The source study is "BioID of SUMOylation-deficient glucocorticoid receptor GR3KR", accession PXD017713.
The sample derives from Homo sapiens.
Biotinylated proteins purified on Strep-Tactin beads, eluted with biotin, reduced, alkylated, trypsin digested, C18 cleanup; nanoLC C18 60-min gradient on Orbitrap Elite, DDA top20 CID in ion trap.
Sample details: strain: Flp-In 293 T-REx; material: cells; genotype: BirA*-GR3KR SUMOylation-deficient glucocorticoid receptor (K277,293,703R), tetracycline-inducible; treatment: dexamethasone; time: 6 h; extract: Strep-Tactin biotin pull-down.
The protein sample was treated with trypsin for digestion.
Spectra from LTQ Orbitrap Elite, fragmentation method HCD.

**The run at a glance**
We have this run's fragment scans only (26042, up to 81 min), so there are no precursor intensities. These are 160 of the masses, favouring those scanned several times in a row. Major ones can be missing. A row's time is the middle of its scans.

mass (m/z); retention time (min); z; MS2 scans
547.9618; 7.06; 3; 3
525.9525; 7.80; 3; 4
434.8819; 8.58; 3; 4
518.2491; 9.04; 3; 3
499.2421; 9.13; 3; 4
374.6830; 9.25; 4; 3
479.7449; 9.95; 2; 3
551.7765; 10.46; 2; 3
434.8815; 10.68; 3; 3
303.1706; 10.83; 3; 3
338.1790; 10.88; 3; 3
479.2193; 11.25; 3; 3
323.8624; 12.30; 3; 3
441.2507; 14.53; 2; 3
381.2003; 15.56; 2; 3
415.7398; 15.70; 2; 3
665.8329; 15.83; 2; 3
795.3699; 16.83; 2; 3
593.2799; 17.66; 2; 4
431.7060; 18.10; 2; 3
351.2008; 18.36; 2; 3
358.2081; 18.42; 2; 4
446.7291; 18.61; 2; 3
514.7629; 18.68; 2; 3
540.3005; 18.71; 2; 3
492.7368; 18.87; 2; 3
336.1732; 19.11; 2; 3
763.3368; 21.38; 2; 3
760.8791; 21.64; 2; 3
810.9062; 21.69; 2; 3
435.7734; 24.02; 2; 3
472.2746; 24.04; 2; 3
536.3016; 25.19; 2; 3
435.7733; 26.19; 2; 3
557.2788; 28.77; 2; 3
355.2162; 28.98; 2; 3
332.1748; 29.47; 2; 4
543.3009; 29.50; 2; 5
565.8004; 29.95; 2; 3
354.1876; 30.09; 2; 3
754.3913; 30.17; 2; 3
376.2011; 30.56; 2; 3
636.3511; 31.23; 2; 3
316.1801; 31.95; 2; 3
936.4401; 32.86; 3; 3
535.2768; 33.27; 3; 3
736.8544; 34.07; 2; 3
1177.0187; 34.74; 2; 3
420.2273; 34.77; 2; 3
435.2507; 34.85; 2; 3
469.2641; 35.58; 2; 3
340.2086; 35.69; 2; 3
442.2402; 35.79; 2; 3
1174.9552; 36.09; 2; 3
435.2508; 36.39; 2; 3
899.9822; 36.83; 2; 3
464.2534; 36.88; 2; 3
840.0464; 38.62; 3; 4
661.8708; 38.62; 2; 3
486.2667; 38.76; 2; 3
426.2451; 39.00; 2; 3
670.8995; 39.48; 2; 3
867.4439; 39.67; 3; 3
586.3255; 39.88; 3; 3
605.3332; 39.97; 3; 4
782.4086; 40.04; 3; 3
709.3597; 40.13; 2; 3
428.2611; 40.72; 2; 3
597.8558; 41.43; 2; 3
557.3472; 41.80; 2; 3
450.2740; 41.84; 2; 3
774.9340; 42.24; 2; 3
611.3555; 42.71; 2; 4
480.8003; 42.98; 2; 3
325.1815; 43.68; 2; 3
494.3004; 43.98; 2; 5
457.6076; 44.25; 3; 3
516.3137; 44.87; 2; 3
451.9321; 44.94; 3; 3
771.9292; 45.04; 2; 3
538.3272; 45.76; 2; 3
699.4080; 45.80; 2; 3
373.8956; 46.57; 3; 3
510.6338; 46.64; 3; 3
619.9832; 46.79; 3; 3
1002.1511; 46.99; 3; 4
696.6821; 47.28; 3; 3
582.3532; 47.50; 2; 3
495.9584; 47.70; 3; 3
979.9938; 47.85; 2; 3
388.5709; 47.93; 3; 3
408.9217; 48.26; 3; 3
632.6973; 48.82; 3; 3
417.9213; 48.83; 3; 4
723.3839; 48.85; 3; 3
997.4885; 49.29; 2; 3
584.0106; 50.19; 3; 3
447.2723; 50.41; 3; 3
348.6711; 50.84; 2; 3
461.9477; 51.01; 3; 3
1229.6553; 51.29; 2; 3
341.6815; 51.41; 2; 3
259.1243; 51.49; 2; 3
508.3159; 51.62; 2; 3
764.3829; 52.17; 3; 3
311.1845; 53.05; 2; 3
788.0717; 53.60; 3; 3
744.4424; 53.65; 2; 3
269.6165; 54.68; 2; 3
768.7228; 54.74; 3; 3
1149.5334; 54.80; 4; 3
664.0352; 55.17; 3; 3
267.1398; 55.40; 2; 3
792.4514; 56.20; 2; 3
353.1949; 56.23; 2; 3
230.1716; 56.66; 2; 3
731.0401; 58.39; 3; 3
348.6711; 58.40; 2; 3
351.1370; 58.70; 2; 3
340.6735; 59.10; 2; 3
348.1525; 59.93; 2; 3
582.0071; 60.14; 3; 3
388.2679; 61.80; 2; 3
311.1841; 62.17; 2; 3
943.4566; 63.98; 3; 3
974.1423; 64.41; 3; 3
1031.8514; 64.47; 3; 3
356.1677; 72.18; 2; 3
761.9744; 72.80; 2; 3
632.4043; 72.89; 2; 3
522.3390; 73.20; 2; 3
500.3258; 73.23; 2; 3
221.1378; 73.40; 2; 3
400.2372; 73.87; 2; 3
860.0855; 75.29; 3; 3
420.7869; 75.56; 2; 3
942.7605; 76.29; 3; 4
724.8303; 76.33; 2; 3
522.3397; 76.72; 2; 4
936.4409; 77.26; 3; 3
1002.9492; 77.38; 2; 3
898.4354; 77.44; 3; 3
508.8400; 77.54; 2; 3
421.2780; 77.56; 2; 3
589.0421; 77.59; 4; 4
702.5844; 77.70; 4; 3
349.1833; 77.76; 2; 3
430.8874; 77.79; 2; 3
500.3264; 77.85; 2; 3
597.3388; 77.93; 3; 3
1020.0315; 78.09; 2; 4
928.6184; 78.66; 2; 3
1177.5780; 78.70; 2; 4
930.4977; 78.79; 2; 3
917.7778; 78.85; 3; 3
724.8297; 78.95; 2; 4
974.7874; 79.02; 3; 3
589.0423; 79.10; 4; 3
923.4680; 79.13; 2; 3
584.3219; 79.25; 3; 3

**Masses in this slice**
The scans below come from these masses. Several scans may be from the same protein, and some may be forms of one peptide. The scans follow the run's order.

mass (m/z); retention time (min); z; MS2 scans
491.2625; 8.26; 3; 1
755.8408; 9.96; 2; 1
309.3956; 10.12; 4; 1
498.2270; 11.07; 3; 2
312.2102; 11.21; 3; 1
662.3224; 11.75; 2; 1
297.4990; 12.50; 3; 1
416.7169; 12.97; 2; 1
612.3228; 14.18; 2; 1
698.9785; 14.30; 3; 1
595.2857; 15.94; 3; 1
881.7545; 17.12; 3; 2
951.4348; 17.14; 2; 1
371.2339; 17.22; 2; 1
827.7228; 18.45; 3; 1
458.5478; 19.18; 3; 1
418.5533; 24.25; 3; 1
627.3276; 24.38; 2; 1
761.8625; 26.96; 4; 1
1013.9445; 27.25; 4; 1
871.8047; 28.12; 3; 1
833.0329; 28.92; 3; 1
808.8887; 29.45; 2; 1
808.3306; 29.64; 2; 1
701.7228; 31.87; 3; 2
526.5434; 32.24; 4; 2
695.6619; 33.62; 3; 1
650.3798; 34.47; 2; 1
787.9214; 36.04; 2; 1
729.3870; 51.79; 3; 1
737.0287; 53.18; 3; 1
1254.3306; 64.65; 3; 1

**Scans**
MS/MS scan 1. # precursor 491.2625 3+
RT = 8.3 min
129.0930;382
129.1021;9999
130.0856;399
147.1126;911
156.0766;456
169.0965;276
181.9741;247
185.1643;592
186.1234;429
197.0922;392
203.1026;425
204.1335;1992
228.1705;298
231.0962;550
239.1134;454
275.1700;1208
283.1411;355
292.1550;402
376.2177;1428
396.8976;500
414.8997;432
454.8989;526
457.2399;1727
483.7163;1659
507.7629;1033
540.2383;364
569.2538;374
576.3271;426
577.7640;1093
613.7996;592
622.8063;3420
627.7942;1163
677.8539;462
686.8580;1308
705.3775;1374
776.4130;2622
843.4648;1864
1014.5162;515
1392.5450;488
Marked peaks:
y1-H2O 129.1021
y1-NH3 130.0856
y1 147.1126
y2-H2O 186.1234
internal TE-CO 203.1026
y2 204.1335
b2 228.1705
internal TE 231.0962
internal TH 239.1134
y3 275.1700
y4 376.2177
y9^2 457.2399
y10^2 507.7629
y6 576.3271
y12-H2O^2 613.7996
y12^2 622.8063
y13-H2O^2 677.8539
y13^2 686.8580
y7 705.3775
y8 776.4130
y10 1014.5162
Potential peptides:
  VKTETHAETVTAGK, 99%
From: Transcription factor 20 (TCF20, Q9UGU0)

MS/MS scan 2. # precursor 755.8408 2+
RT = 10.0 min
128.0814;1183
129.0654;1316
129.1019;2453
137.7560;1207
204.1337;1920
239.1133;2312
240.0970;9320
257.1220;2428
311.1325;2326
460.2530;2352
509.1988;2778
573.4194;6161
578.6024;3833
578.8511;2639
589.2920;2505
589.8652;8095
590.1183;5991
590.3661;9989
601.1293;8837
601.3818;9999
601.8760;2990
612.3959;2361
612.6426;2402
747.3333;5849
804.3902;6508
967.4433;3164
Marked peaks:
y1-H2O 129.1019
y2 204.1337
b2-H2O 239.1133
b2-NH3 240.0970
b2 257.1220
b3-NH3 311.1325
y4 460.2530
y5 589.2920
p-NH3^2 747.3333
y7 804.3902
y8 967.4433
Potential peptides:
  QQATDYSQEQQGK, 99%
From: Zinc finger protein 40 (HIVEP1, P15822)

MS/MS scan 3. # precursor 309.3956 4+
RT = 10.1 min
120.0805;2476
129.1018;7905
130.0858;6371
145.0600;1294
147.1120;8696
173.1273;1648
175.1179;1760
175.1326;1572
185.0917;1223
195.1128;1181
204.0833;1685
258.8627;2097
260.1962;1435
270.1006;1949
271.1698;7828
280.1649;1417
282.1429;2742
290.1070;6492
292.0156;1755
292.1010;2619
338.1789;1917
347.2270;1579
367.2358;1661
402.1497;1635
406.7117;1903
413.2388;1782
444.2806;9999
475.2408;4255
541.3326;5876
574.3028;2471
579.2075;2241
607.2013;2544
Marked peaks:
y1-H2O 129.1018
y1-NH3 130.0858
b2 145.0600
y1 147.1120
internal PS 185.0917
internal PP 195.1128
y2 260.1962
y5^2 271.1698
internal PPS 282.1429
y3 347.2270
y4 444.2806
y5 541.3326
Potential peptides:
  SGDHC(+57.02)HPPSIK, 99%
From: Transcription factor 20 (TCF20, Q9UGU0)

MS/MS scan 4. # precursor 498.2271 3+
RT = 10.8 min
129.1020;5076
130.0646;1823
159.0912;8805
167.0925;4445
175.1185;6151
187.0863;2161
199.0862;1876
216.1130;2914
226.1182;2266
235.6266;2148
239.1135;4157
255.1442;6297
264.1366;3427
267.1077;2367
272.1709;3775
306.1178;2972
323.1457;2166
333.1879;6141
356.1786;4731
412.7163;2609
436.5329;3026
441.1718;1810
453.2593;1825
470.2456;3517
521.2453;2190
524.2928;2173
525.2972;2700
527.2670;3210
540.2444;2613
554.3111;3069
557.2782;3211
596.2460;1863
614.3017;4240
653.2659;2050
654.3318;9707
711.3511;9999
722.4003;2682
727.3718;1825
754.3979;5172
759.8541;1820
Marked peaks:
immonium W 159.0912
y1 175.1185
y4^2 264.1366
b3-NH3 306.1178
b3 323.1457
y3 333.1879
y6^2 356.1786
y11^3 436.5329
y9^2 521.2453
y4 527.2670
b6 596.2460
y5 614.3017
y6 711.3511
Potential peptides:
  ANHEGSWPSH(+57.02)GTR, 70%
From: AT-rich interactive domain-containing protein 1A (ARID1A, O14497), if the peptide is right

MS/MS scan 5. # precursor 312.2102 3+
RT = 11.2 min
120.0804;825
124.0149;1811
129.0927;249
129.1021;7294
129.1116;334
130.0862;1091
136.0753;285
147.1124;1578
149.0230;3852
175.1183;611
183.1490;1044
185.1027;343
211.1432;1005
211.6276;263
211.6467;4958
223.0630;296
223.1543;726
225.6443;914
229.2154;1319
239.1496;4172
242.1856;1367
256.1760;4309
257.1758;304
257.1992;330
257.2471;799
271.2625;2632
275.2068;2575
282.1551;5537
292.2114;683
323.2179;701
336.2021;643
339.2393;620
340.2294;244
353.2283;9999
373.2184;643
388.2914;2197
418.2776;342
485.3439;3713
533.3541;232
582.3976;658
Marked peaks:
b2-NH3^2 120.0804
y1-H2O 129.1021
immonium R 129.1116
y1-NH3 130.0862
y1 147.1124
internal PL-CO 183.1490
internal PL 211.1432
b4^2 225.6443
b2-NH3 239.1496
internal LK 242.1856
b2 256.1760
y2 275.2068
b3-NH3 336.2021
internal PLK 339.2393
y6^2 340.2294
b3 353.2283
y3 388.2914
y7^2 418.2776
y4 485.3439
y5 582.3976
Potential peptides:
  VRPPPLKK, 99%
From: Protein capicua homolog (CIC, Q96RK0)

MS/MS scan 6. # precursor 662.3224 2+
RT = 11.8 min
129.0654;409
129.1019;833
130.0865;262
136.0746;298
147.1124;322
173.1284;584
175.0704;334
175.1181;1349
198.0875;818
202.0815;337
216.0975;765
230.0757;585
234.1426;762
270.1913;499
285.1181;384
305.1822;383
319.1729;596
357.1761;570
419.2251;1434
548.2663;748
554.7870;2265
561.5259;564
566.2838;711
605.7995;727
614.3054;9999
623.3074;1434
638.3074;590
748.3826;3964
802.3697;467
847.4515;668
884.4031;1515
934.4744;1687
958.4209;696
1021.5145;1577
Marked peaks:
y1-H2O 129.1019
y1-NH3 130.0865
y1 147.1124
b2 175.0704
y2 234.1426
b3-H2O 285.1181
y3 305.1822
y4 419.2251
y5 548.2663
y11-H2O^2 566.2838
y7 748.3826
y8 847.4515
y9 934.4744
y10 1021.5145
Potential peptides:
  SSQSSVTVENASK, 99%
From: Zinc finger protein 280C (ZNF280C, Q8ND82)

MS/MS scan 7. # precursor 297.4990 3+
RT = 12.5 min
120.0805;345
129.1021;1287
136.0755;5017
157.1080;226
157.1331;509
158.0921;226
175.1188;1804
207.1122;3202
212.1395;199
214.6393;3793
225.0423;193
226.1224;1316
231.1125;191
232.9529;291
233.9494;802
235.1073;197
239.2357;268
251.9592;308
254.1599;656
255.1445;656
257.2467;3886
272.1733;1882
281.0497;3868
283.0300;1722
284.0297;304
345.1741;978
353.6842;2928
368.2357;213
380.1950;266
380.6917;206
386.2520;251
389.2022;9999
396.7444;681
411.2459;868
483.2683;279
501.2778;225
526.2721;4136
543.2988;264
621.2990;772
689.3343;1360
Marked peaks:
immonium Y 136.0755
y1-H2O 157.1080
a2 157.1331
y1-NH3 158.0921
y1 175.1188
internal AY-CO 207.1122
y3^2 214.6393
internal AY 235.1073
y2-H2O 254.1599
y2-NH3 255.1445
y2 272.1733
y5-NH3^2 345.1741
y5^2 353.6842
y6-H2O^2 380.1950
y6-NH3^2 380.6917
y6^2 389.2022
y3-NH3 411.2459
y4-NH3 526.2721
y4 543.2988
y5-NH3 689.3343
Potential peptides:
  IAYDRPR, 99%
From: SURP and G-patch domain-containing protein 2 (SUGP2, Q8IX01)

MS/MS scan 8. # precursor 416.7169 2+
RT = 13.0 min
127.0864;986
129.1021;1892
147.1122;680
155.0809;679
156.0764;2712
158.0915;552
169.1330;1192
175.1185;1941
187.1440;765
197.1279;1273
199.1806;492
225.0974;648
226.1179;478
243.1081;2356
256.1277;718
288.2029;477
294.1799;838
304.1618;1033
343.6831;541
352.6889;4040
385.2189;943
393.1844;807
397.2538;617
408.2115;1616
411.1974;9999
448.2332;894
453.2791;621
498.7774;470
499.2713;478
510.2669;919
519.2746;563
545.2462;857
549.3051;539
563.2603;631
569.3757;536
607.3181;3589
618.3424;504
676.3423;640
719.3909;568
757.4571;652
Marked peaks:
internal GP-CO 127.0864
internal GP 155.0809
y1 156.0764
internal PV-CO 169.1330
internal PV 197.1279
y2-H2O 225.0974
b3 226.1179
y2 243.1081
internal PAS 256.1277
internal PPV 294.1799
y6^2 304.1618
y7-H2O^2 343.6831
y7^2 352.6889
y4-H2O 393.1844
y4 411.1974
y5 510.2669
internal PPVPAS 549.3051
y6 607.3181
Potential peptides:
  AGPPVPASH, 99%
From: AT-rich interactive domain-containing protein 1A (ARID1A, O14497)

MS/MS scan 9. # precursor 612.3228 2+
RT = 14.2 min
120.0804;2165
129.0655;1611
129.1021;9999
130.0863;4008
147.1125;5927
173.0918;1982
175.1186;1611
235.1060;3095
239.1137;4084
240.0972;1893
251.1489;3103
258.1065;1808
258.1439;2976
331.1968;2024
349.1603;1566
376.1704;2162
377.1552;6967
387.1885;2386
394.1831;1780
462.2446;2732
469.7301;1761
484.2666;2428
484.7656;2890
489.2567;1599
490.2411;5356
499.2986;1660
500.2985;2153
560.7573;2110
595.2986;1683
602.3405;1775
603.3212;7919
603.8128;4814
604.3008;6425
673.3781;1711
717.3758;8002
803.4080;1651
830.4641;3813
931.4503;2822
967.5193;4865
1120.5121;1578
Marked peaks:
y1-H2O 129.1021
y1-NH3 130.0863
y1 147.1125
b2-H2O 239.1137
b2-NH3 240.0972
internal HL 251.1489
internal EQ 258.1065
y2-H2O 258.1439
b3-H2O 376.1704
b3-NH3 377.1552
y3-NH3 387.1885
b3 394.1831
y8^2 484.2666
y8^2+i 484.7656
b4-H2O 489.2567
b4-NH3 490.2411
b5-H2O 602.3405
p-H2O^2 603.3212
p-NH3^2 603.8128
y5 604.3008
b6-H2O 673.3781
y6 717.3758
b7-NH3 803.4080
y7 830.4641
b8-NH3 931.4503
y8 967.5193
Potential peptides:
  QQHLLAEQEK, 99%
From: Mastermind-like protein 1 (MAML1, Q92585)

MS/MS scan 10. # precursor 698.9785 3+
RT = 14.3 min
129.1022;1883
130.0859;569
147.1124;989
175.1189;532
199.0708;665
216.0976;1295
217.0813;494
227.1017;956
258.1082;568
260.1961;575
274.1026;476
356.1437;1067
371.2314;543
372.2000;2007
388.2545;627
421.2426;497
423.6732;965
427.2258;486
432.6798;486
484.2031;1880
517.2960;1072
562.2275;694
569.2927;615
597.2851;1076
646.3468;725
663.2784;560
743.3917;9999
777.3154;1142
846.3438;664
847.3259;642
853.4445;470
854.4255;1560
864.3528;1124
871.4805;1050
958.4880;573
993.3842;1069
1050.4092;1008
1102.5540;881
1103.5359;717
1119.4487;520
Marked peaks:
y1-H2O 129.1022
y1-NH3 130.0859
y1 147.1124
internal SE-H2O 199.0708
internal TN 216.0976
internal SE 217.0813
internal PE 227.1017
internal EQ 258.1082
y2 260.1961
internal ADS 274.1026
internal PEE 356.1437
y3-NH3 371.2314
y6^2 372.2000
y3 388.2545
b8-H2O^2 423.6732
y7-H2O^2 427.2258
b8^2 432.6798
internal QPEE 484.2031
y4 517.2960
b5 562.2275
internal PEEQL 597.2851
y5 646.3468
b6 663.2784
y6 743.3917
b7 777.3154
b8-H2O 846.3438
b8-NH3 847.3259
y7-H2O 853.4445
y7-NH3 854.4255
b8 864.3528
y8 958.4880
b9 993.3842
b10 1050.4092
y10 1102.5540
b11-H2O 1119.4487
Potential peptides:
  KADSC(+57.02)TNSEGSSQPEEQLK, 99%
From: Transcription factor 20 (TCF20, Q9UGU0)

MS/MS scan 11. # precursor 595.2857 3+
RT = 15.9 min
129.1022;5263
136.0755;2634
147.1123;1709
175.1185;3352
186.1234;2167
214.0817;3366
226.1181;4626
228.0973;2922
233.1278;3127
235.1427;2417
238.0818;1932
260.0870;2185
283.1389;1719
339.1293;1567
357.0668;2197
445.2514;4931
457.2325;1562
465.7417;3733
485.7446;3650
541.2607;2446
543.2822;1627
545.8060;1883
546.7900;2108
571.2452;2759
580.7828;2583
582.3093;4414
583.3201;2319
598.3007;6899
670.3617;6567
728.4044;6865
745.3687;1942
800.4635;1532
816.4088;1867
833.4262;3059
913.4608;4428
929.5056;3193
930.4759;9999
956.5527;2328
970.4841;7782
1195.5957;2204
Marked peaks: -
Potential peptides: no peptide assigned

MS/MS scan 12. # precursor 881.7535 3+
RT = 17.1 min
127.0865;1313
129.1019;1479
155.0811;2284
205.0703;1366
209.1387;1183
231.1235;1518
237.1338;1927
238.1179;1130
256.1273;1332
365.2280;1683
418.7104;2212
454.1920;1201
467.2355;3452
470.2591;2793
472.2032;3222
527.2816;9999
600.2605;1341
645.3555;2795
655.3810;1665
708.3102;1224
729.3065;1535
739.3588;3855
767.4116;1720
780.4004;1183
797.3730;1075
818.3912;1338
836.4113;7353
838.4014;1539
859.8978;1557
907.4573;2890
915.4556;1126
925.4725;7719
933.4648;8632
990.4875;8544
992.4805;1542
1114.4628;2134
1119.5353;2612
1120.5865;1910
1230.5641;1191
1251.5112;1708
Marked peaks:
internal PG-CO 127.0865
y1-H2O 129.1019
internal PG 155.0811
internal HV-CO 209.1387
internal HV 237.1338
internal GTP-H2O 238.1179
internal GTP 256.1273
b3 365.2280
y8^2 418.7104
y9^2 467.2355
y4 470.2591
internal PGTTD 472.2032
y5 527.2816
internal PGTTDQ 600.2605
y7 739.3588
b7 767.4116
y8-H2O 818.3912
y8 836.4113
y17^2 859.8978
b9-H2O 907.4573
y9-H2O 915.4556
b9 925.4725
y9 933.4648
y10 990.4875
b20-H2O^2 992.4805
y11 1119.5353
y12-NH3 1230.5641
Potential peptides:
  KHVTTAEGTPGTTDQEGPPPDGPPEK, 90%
From: AT-rich interactive domain-containing protein 1A (ARID1A, O14497)

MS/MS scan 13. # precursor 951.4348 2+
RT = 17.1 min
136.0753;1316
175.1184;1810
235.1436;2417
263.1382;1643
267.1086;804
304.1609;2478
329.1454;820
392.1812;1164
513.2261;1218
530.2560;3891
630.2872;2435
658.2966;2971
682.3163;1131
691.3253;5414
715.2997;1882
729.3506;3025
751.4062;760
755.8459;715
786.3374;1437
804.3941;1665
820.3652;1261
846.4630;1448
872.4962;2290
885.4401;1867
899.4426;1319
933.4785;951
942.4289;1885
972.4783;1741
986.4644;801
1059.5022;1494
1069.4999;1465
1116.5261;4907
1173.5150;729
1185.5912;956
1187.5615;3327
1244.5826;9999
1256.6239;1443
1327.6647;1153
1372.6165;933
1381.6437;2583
Marked peaks:
immonium Y 136.0753
y1 175.1184
a2 235.1436
b2 263.1382
internal EH 267.1086
y2 304.1609
b3 392.1812
y4-NH3 513.2261
y4 530.2560
y15-H2O^2 682.3163
y15^2 691.3253
b6 715.2997
y7 729.3506
y16^2 755.8459
b7 786.3374
y17^2 820.3652
y9 885.4401
p-H2O^2 942.4289
y10 972.4783
y11 1059.5022
y12 1116.5261
b12 1173.5150
y13 1187.5615
y14 1244.5826
b15 1372.6165
y15 1381.6437
Potential peptides:
  YVEEHGAGSSGVAGAPEER, 99%
From: Protein capicua homolog (CIC, Q96RK0)

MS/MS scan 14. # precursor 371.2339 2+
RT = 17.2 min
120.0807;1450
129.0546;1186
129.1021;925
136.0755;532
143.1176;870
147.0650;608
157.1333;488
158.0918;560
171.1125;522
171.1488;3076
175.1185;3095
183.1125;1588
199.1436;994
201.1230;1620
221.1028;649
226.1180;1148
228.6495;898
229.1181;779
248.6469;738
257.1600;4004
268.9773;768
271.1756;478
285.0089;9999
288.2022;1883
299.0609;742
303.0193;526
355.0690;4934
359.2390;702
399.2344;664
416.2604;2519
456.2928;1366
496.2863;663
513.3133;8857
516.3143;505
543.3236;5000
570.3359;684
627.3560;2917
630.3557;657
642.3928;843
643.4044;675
Marked peaks:
y1-NH3 158.0918
a2 171.1488
y1 175.1185
b2 199.1436
y4^2 228.6495
y2-NH3 271.1756
y2 288.2022
y3 359.2390
y4 456.2928
y5 543.3236
y6 642.3928
Potential peptides:
  VVSPALR, 99%
From: Importin subunit alpha-5 (KPNA1, P52294) (or a close relative)

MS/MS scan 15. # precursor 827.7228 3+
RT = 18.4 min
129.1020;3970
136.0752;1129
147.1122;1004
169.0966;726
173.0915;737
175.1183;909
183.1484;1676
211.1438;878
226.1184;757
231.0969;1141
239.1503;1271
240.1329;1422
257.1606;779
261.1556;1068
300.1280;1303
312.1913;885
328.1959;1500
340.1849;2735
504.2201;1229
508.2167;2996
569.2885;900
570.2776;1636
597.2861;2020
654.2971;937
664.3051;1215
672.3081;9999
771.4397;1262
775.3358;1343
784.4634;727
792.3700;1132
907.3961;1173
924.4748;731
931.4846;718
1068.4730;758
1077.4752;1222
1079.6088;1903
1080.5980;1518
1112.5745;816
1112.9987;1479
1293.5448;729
Marked peaks:
y1-H2O 129.1020
immonium Y 136.0752
y1 147.1122
b2-H2O 239.1503
b2-NH3 240.1329
b2 257.1606
y2 261.1556
internal PLT 312.1913
b3 328.1959
y4 508.2167
y6 664.3051
y7-NH3 775.3358
y7 792.3700
y8 907.3961
b8 931.4846
y18-H2O^2 1068.4730
y18^2 1077.4752
y19^2 1112.9987
y11 1293.5448
Potential peptides:
  KQAPLTYEKEEEQDQGVSC(+57.02)NK, 99%
From: AT-rich interactive domain-containing protein 1A (ARID1A, O14497)

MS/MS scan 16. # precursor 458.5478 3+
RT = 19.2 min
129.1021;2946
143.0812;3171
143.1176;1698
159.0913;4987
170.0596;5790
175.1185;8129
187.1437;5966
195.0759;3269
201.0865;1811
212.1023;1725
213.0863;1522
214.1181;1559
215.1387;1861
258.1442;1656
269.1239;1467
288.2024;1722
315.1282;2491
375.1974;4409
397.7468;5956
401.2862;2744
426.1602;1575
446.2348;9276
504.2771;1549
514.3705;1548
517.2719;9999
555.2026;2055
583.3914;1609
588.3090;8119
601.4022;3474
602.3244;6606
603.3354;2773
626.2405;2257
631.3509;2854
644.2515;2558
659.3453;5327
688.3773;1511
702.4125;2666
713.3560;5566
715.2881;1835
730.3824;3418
Marked peaks:
internal AA 143.0812
y1 175.1185
internal EA 201.0865
internal AAA 214.1181
internal EAGG 315.1282
y3 375.1974
b5-H2O 426.1602
y4 446.2348
y5 517.2719
b6-H2O 555.2026
y6 588.3090
b7-H2O 626.2405
b7 644.2515
y7 659.3453
y8-NH3 713.3560
b8 715.2881
y8 730.3824
Potential peptides:
  EEAGGEAAAAAAAER, 99%
From: AT-rich interactive domain-containing protein 1A (ARID1A, O14497)

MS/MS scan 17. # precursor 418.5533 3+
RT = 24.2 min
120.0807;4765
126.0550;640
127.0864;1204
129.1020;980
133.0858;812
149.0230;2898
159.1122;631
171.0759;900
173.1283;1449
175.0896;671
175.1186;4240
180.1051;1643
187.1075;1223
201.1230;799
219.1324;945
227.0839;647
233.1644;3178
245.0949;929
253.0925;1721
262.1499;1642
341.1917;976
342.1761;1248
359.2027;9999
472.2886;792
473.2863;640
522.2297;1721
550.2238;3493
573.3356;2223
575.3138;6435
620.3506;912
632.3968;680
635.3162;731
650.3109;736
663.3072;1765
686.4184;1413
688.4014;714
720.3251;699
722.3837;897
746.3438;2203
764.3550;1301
Marked peaks:
internal SV-CO 159.1122
y1 175.1186
y3^2 180.1051
internal SV 187.1075
internal DH 253.0925
y2 262.1499
y3-H2O 341.1917
y3-NH3 342.1761
y3 359.2027
y4 472.2886
b5-H2O 550.2238
y5 573.3356
b6-H2O 663.3072
y6 686.4184
b7-H2O 764.3550
Potential peptides:
  ESVDHLTIPSR, 99%
From: Isoleucine--tRNA ligase, cytoplasmic (IARS1, P41252)

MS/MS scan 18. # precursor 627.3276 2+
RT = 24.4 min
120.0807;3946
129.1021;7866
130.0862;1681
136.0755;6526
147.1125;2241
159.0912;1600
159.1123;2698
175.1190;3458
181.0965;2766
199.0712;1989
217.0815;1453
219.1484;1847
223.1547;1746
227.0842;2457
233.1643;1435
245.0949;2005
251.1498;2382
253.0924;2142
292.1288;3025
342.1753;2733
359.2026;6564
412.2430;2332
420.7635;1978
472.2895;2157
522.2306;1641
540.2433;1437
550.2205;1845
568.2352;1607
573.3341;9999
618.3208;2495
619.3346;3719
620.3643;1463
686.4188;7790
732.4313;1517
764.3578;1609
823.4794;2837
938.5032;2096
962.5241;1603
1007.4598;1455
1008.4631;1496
Same neutral mass as scan 17, in a different charge state and at about the same time. Recurring here: scan 17's y1, y3, y4, y5 and y6.
Marked peaks:
y1 175.1190
b2-H2O 199.0712
b2 217.0815
internal HL-CO 223.1547
internal HL 251.1498
internal DH 253.0924
y3-NH3 342.1753
y3 359.2026
y7^2 412.2430
y4 472.2895
a5 540.2433
b5-H2O 550.2205
b5 568.2352
y5 573.3341
p-H2O^2 618.3208
y6 686.4188
b7-H2O 764.3578
y7 823.4794
y8 938.5032
Potential peptides:
  ESVDHLTIPSR, 99%
From: Isoleucine--tRNA ligase, cytoplasmic (IARS1, P41252)

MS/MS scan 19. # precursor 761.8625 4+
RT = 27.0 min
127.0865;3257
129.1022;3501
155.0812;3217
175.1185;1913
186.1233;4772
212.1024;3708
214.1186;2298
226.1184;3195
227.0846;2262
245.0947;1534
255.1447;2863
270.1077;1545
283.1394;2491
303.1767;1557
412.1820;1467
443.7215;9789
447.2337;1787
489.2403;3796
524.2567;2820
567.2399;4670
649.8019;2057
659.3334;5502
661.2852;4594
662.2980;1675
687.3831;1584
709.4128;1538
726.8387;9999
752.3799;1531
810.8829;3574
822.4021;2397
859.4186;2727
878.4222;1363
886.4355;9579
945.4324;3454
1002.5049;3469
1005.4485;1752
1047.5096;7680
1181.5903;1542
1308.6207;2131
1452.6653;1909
Marked peaks:
a2 127.0865
b2 155.0812
y1 175.1185
internal KG 186.1233
b3 212.1024
internal PGA 226.1184
a4 255.1447
internal PGD 270.1077
b4 283.1394
y3 303.1767
b5 412.1820
y9^2 443.7215
y5 489.2403
internal PGPAED 567.2399
y13^2 649.8019
y7 661.2852
internal PPLELH 687.3831
y15^2 726.8387
y17^2 810.8829
y26^3 859.4186
y27^3 878.4222
y9 886.4355
y20^2 945.4324
y21-NH3^2 1005.4485
y27-NH3^2 1308.6207
y15 1452.6653
Potential peptides:
  GPGAEGPPLELHPGDPAPGPAEDPKGDGEAGR, 90%
From: Protein capicua homolog (CIC, Q96RK0)

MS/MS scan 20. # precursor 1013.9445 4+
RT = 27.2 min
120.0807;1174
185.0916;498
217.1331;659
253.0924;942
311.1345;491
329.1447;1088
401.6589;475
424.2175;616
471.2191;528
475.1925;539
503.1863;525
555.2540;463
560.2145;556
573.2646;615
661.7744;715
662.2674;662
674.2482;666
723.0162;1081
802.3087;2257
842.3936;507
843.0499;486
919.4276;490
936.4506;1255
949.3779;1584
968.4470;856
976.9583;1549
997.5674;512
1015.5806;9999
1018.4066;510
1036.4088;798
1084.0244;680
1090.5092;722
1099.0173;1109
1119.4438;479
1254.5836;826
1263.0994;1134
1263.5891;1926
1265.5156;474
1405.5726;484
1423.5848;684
Marked peaks: -
Potential peptides: none found

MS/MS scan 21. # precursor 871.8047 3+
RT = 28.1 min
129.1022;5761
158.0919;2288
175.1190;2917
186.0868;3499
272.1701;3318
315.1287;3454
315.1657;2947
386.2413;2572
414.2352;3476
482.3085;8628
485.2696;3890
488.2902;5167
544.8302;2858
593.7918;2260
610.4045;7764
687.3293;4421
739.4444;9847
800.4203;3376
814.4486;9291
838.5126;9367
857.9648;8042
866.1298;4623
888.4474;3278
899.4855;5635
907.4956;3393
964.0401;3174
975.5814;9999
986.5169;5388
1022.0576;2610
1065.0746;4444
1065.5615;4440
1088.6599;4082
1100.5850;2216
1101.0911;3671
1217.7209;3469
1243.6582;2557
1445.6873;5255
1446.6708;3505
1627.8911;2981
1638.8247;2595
Marked peaks:
y1-NH3 158.0919
y1 175.1190
internal AN 186.0868
y2 272.1701
b3 315.1657
a4 386.2413
b4 414.2352
y4 482.3085
b5 485.2696
y8^2 488.2902
y9^2 544.8302
y5 610.4045
b7 687.3293
y6 739.4444
b8 800.4203
y14^2 814.4486
y7 838.5126
y15^2 857.9648
p-NH3^3 866.1298
b17^2 888.4474
b9 899.4855
y16^2 907.4956
y17^2 964.0401
y8 975.5814
b10 986.5169
y19^2 1065.0746
b11-H2O 1065.5615
y9 1088.6599
y20^2 1100.5850
y20^2+i 1101.0911
y14 1627.8911
b16 1638.8247
Potential peptides:
  KGEVASDLVSPANQELHVEKPLPR, 99%
From: Transcription factor 20 (TCF20, Q9UGU0)

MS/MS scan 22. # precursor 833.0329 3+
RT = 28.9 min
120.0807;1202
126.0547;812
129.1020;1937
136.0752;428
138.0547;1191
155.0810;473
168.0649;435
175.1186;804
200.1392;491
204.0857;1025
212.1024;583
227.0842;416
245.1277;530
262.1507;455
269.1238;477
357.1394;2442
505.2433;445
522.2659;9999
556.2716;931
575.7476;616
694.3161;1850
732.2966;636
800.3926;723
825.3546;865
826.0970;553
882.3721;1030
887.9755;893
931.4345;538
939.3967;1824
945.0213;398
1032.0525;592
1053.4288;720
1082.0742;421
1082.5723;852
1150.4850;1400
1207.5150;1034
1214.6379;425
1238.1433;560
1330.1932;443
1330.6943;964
Marked peaks:
immonium F 120.0807
immonium Y 136.0752
internal PG 155.0810
y1 175.1186
b2 200.1392
internal PN 212.1024
internal PF 245.1277
y2 262.1507
internal GPN 269.1238
internal PGSD 357.1394
y4-NH3 505.2433
y4 522.2659
b6 556.2716
y11^2 575.7476
y6 694.3161
b8 800.3926
y7 825.3546
y8 882.3721
b9 931.4345
y9 939.3967
y11 1150.4850
y12 1207.5150
Potential peptides:
  KAPGSDPFMSSGQGPNGGMGDPYSR, 99%
From: AT-rich interactive domain-containing protein 1A (ARID1A, O14497)

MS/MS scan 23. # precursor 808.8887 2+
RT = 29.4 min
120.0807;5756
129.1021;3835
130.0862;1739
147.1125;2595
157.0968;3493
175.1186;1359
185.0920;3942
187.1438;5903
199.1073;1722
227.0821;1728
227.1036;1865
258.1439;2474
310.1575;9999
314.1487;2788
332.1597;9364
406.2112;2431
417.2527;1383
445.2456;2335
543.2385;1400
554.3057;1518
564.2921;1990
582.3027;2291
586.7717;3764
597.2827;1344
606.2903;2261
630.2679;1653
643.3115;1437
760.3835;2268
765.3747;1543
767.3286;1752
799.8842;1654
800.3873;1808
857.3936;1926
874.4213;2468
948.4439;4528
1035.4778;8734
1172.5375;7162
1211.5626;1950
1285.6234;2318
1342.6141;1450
Marked peaks:
immonium F 120.0807
y1-H2O 129.1021
y1-NH3 130.0862
y1 147.1125
a2 157.0968
b2 185.0920
y2-NH3 258.1439
b3-H2O 314.1487
b3 332.1597
y3 406.2112
b4 445.2456
internal GMK(+226.08) 543.2385
a5 554.3057
b5-H2O 564.2921
b5 582.3027
y8^2 586.7717
b9-H2O^2 597.2827
b9^2 606.2903
y9^2 643.3115
y4 760.3835
y11^2 765.3747
p-H2O^2 799.8842
p-H2O^2+i 800.3873
b8 857.3936
y6 948.4439
y7 1035.4778
y8 1172.5375
b9 1211.5626
y9 1285.6234
b10 1342.6141
Potential peptides:
  SPFLHSGMK(+226.08)MQK, 90%
From: AT-rich interactive domain-containing protein 1A (ARID1A, O14497)

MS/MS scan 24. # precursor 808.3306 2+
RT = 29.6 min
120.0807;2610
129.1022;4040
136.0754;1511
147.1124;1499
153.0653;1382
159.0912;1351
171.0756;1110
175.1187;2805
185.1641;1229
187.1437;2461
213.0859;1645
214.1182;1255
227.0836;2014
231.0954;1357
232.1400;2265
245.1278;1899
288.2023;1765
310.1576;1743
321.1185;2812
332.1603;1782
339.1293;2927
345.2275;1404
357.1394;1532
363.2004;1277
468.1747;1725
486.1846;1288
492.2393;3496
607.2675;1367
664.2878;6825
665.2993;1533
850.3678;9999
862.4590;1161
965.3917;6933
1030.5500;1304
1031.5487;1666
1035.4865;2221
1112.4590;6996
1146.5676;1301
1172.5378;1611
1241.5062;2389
Marked peaks:
immonium F 120.0807
immonium W 159.0912
y1 175.1187
internal TE-H2O 213.0859
internal TE 231.0954
b4-H2O 357.1394
y3 363.2004
b5-H2O 486.1846
y4 492.2393
y5 607.2675
y6 664.2878
y7 850.3678
y8 965.3917
y9 1112.4590
y10 1241.5062
Potential peptides:
  EGSTEFDWGDETSR, 99%
From: Protein capicua homolog (CIC, Q96RK0)

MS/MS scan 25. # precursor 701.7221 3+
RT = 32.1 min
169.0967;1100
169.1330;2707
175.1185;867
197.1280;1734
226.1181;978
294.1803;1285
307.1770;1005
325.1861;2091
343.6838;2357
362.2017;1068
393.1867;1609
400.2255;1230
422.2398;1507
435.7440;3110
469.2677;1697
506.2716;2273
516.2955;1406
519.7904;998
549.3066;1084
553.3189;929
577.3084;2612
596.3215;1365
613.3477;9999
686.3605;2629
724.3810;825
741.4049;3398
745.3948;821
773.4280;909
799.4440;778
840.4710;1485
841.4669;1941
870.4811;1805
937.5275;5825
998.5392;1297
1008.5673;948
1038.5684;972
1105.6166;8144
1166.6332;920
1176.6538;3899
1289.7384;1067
Marked peaks:
internal PA 169.0967
internal PV-CO 169.1330
y1 175.1185
internal PV 197.1280
b3 226.1181
internal PPV 294.1803
y5^2 307.1770
internal PVQ 325.1861
internal PASH 393.1867
b5 422.2398
y8^2 469.2677
internal PASHI 506.2716
y4 516.2955
internal PASHIA 577.3084
y5-NH3 596.3215
y5 613.3477
y6-NH3 724.3810
y6 741.4049
y7 840.4710
y16^2 841.4669
y8 937.5275
b11 998.5392
y9 1008.5673
y10 1105.6166
b13 1166.6332
y11 1176.6538
y12 1289.7384
Potential peptides:
  AGPPVPASHIAPAPVQPPMIR, 99%
From: AT-rich interactive domain-containing protein 1A (ARID1A, O14497)

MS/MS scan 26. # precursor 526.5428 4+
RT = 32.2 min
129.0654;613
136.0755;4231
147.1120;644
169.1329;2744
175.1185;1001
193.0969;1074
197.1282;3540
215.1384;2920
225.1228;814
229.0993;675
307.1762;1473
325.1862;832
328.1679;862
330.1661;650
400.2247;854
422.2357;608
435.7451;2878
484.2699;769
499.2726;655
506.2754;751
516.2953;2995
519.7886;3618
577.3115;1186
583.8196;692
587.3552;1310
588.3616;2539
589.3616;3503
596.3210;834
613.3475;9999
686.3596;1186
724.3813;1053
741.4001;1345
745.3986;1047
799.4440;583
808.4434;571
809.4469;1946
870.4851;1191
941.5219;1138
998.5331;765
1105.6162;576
The same neutral mass as scan 25, at another charge and at about the same time. The peaks in common include scan 25's b5, b11, y1, y4, y5, y5^2, y6 and y10.
Marked peaks:
b2 129.0654
y1 175.1185
y5^2 307.1762
internal PVQ 325.1862
b5 422.2357
y4-NH3 499.2726
y4 516.2953
internal PASHIA 577.3115
b13^2 583.8196
y5-NH3 596.3210
y5 613.3475
y6-NH3 724.3813
y6 741.4001
b11 998.5331
y10 1105.6162
Potential peptides:
  AGPPVPASHIAPAPVQPPMIR, 90%
From: AT-rich interactive domain-containing protein 1A (ARID1A, O14497)

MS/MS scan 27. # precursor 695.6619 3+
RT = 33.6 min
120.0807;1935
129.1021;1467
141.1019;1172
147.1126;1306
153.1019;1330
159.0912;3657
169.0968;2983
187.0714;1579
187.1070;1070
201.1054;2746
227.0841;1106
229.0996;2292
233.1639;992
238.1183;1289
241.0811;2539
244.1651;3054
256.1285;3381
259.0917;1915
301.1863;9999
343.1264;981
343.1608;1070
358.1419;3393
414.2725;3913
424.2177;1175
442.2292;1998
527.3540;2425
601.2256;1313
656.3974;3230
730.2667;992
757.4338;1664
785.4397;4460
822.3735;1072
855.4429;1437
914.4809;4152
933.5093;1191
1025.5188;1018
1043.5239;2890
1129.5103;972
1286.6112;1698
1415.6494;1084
Marked peaks:
y1-H2O 129.1021
y1 147.1126
b2-H2O 169.0968
internal EG 187.0714
b2 187.1070
internal PM-CO 201.1054
internal PM 229.0996
internal EE-H2O 241.0811
y2 244.1651
b3-H2O 256.1285
internal EE 259.0917
y3 301.1863
internal SSPA 343.1608
internal PME 358.1419
y4 414.2725
b5-H2O 424.2177
b5 442.2292
y5 527.3540
internal PMEGGE 601.2256
y6 656.3974
y7 785.4397
y15^2 822.3735
y8 914.4809
y9-H2O 1025.5188
y9 1043.5239
y12 1286.6112
y13 1415.6494
Potential peptides:
  VSSPAPMEGGEEEEELLGPK, 99%
From: AT-rich interactive domain-containing protein 1A (ARID1A, O14497)

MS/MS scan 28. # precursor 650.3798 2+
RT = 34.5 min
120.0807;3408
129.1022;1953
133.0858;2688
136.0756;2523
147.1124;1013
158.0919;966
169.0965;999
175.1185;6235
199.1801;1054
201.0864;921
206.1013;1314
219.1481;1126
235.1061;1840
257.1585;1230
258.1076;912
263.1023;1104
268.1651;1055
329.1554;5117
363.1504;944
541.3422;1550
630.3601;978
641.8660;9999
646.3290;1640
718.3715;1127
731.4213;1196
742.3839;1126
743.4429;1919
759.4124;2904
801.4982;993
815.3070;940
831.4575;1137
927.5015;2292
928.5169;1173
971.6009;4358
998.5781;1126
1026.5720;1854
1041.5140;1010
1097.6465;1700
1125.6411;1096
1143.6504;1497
Marked peaks:
immonium F 120.0807
y1-NH3 158.0919
internal PA 169.0965
y1 175.1185
y2-NH3 257.1585
internal PAV 268.1651
b3 329.1554
y5 541.3422
p-NH3^2 641.8660
b6 646.3290
a7 731.4213
b7-NH3 742.3839
b7 759.4124
y7 801.4982
b9 927.5015
y9 971.6009
a10 998.5781
b10 1026.5720
a11 1097.6465
b11 1125.6411
y11 1143.6504
Potential peptides:
  RGDGLFLPAVVR, 99%
From: Protein capicua homolog (CIC, Q96RK0)

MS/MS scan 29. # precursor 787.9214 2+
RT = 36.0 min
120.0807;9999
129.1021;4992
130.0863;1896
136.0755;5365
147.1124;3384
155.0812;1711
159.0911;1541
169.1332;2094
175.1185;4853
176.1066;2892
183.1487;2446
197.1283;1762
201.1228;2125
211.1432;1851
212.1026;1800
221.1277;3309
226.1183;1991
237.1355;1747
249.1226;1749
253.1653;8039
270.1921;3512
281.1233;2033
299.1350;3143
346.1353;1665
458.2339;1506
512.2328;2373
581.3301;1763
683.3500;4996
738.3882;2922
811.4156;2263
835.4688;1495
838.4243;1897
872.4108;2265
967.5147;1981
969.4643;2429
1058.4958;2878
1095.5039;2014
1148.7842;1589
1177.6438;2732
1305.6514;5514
Marked peaks:
y1-H2O 129.1021
y1-NH3 130.0863
immonium Y 136.0755
y1 147.1124
a2 169.1332
b2 197.1283
internal PGG 212.1026
internal PGGS 299.1350
y4 512.2328
y15^2 738.3882
y7 811.4156
y9 967.5147
y11 1177.6438
Potential peptides:
  VPGGSPLGVSLVYSDK, 90%
From: Protein capicua homolog (CIC, Q96RK0)

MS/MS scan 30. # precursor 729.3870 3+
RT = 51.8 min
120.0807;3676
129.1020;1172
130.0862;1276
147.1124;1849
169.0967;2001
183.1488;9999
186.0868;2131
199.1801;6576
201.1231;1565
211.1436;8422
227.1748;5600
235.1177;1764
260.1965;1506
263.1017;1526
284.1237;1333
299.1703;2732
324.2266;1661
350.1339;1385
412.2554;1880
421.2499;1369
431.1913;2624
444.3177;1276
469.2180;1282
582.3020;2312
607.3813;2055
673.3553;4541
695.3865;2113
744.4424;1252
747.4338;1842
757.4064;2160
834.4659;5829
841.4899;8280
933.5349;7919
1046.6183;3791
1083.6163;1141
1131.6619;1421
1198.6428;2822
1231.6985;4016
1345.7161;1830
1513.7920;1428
Marked peaks:
immonium F 120.0807
y1-H2O 129.1020
y1-NH3 130.0862
y1 147.1124
internal PA 169.0967
a2 183.1488
internal LL-CO 199.1801
internal LS 201.1231
b2 211.1436
internal LL 227.1748
internal PH 235.1177
y2 260.1965
internal FD 263.1017
internal DPA 284.1237
b3 324.2266
internal SFD 350.1339
y7^2 421.2499
internal FDPA 431.1913
y4 444.3177
internal PHYA 469.2180
internal PHYAL 582.3020
y5 607.3813
b6 673.3553
internal PHYALL 695.3865
y6 744.4424
y13^2 757.4064
y7 841.4899
y9 1083.6163
y10 1198.6428
y11 1345.7161
y13 1513.7920
Potential peptides:
  PLLSFDPAFDELPHYALLK, 99%
From: Ribosome biogenesis protein BRX1 homolog (BRIX1, Q8TDN6)

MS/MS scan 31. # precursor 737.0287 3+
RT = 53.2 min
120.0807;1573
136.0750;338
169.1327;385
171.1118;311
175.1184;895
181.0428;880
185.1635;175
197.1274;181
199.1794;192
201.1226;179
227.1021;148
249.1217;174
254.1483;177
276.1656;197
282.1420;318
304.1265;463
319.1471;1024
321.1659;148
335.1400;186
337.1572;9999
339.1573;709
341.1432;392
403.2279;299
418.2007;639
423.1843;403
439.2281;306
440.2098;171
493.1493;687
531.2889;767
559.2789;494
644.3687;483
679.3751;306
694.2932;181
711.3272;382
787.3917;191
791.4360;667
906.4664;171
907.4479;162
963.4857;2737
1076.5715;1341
Marked peaks:
immonium F 120.0807
y1 175.1184
b3-H2O 304.1265
internal PEN 341.1432
y3 418.2007
b4 423.1843
internal PENV 440.2098
y4 531.2889
y5 644.3687
b7 694.2932
y6 791.4360
y7 906.4664
y8 963.4857
y9 1076.5715
Potential peptides:
  SSFTPSSPENVIGDFLLQDR, 99%
From: Zinc finger protein 40 (HIVEP1, P15822)

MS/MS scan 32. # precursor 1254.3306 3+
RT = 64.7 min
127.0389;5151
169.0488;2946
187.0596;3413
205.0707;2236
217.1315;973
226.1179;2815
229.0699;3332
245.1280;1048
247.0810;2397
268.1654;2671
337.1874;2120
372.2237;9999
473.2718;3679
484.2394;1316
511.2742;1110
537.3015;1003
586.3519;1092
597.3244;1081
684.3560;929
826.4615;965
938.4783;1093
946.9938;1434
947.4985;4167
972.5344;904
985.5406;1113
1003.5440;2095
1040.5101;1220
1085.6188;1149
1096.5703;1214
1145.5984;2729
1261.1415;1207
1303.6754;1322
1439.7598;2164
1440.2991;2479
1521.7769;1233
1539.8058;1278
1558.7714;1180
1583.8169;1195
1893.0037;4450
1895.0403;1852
Marked peaks:
internal PGL 268.1654
y3 372.2237
y4 473.2718
b5 484.2394
y5 586.3519
b6 597.3244
b7 684.3560
y17-NH3^2 938.4783
y17^2 946.9938
y9 972.5344
y18^2 1003.5440
y10 1085.6188
y24^2 1303.6754
y17 1893.0037
Potential peptides:
  LTDPGLSSLSALSTQVANLPNTVQHMLLSDALTPQK, 90%
From: Transcription factor 20 (TCF20, Q9UGU0)

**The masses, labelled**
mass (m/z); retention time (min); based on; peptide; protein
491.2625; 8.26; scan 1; VKTETHAETVTAGK; TCF20
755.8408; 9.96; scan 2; QQATDYSQEQQGK; HIVEP1
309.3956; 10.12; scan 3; SGDHC(+57.02)HPPSIK; TCF20
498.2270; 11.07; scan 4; ANHEGSWPSH(+57.02)GTR (uncertain); ARID1A, if the peptide is right
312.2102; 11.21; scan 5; VRPPPLKK; CIC
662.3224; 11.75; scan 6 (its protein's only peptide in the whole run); SSQSSVTVENASK; ZNF280C (rests on one peptide)
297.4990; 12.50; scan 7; IAYDRPR; SUGP2
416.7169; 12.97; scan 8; AGPPVPASH; ARID1A
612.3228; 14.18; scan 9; QQHLLAEQEK; MAML1
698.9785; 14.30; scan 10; KADSC(+57.02)TNSEGSSQPEEQLK; TCF20
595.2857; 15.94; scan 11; unknown; -
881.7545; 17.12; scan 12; KHVTTAEGTPGTTDQEGPPPDGPPEK; ARID1A
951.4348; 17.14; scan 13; YVEEHGAGSSGVAGAPEER; CIC
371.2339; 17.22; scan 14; VVSPALR; KPNA1 (or a close relative)
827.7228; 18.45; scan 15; KQAPLTYEKEEEQDQGVSC(+57.02)NK; ARID1A
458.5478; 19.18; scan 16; EEAGGEAAAAAAAER; ARID1A
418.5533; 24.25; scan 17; ESVDHLTIPSR; IARS1
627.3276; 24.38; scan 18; ESVDHLTIPSR; IARS1
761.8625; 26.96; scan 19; GPGAEGPPLELHPGDPAPGPAEDPKGDGEAGR; CIC
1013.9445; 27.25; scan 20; unknown; -
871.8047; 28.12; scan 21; KGEVASDLVSPANQELHVEKPLPR; TCF20
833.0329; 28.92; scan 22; KAPGSDPFMSSGQGPNGGMGDPYSR; ARID1A
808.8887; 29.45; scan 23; SPFLHSGMK(+226.08)MQK; ARID1A
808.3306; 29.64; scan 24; EGSTEFDWGDETSR; CIC
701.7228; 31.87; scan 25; AGPPVPASHIAPAPVQPPMIR; ARID1A
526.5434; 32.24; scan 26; AGPPVPASHIAPAPVQPPMIR; ARID1A
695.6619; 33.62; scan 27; VSSPAPMEGGEEEEELLGPK; ARID1A
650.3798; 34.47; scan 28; RGDGLFLPAVVR; CIC
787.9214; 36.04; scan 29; VPGGSPLGVSLVYSDK; CIC
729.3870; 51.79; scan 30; PLLSFDPAFDELPHYALLK; BRIX1
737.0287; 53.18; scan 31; SSFTPSSPENVIGDFLLQDR; HIVEP1
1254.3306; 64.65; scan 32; LTDPGLSSLSALSTQVANLPNTVQHMLLSDALTPQK; TCF20

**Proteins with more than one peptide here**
- Scans 1, 3, 10, 21 and 32: 5 peptides of Transcription factor 20 (TCF20, Q9UGU0). These scans cover residues 448-483, 494-512, 947-957, 1409-1432 and 1445-1458 of its 1960 residues.
- Scans 2 and 31: 2 peptides of Zinc finger protein 40 (HIVEP1, P15822). These scans cover residues 531-550 and 649-661 of its 2718 residues.
- Scans 5, 13, 19, 24, 28 and 29: 6 peptides of Protein capicua homolog (CIC, Q96RK0). These scans cover residues 70-101, 122-140, 211-222, 553-566, 1626-1641 and 2242-2249 of its 2517 residues.
- Scans 8, 12, 15, 16, 22, 23, 25, 26 and 27: 8 peptides of AT-rich interactive domain-containing protein 1A (ARID1A, O14497). These scans cover residues 33-47, 1238-1262, 1604-1636, 1753-1772, 1880-1905 and 2025-2045 of its 2285 residues. Scan 4 may belong here too.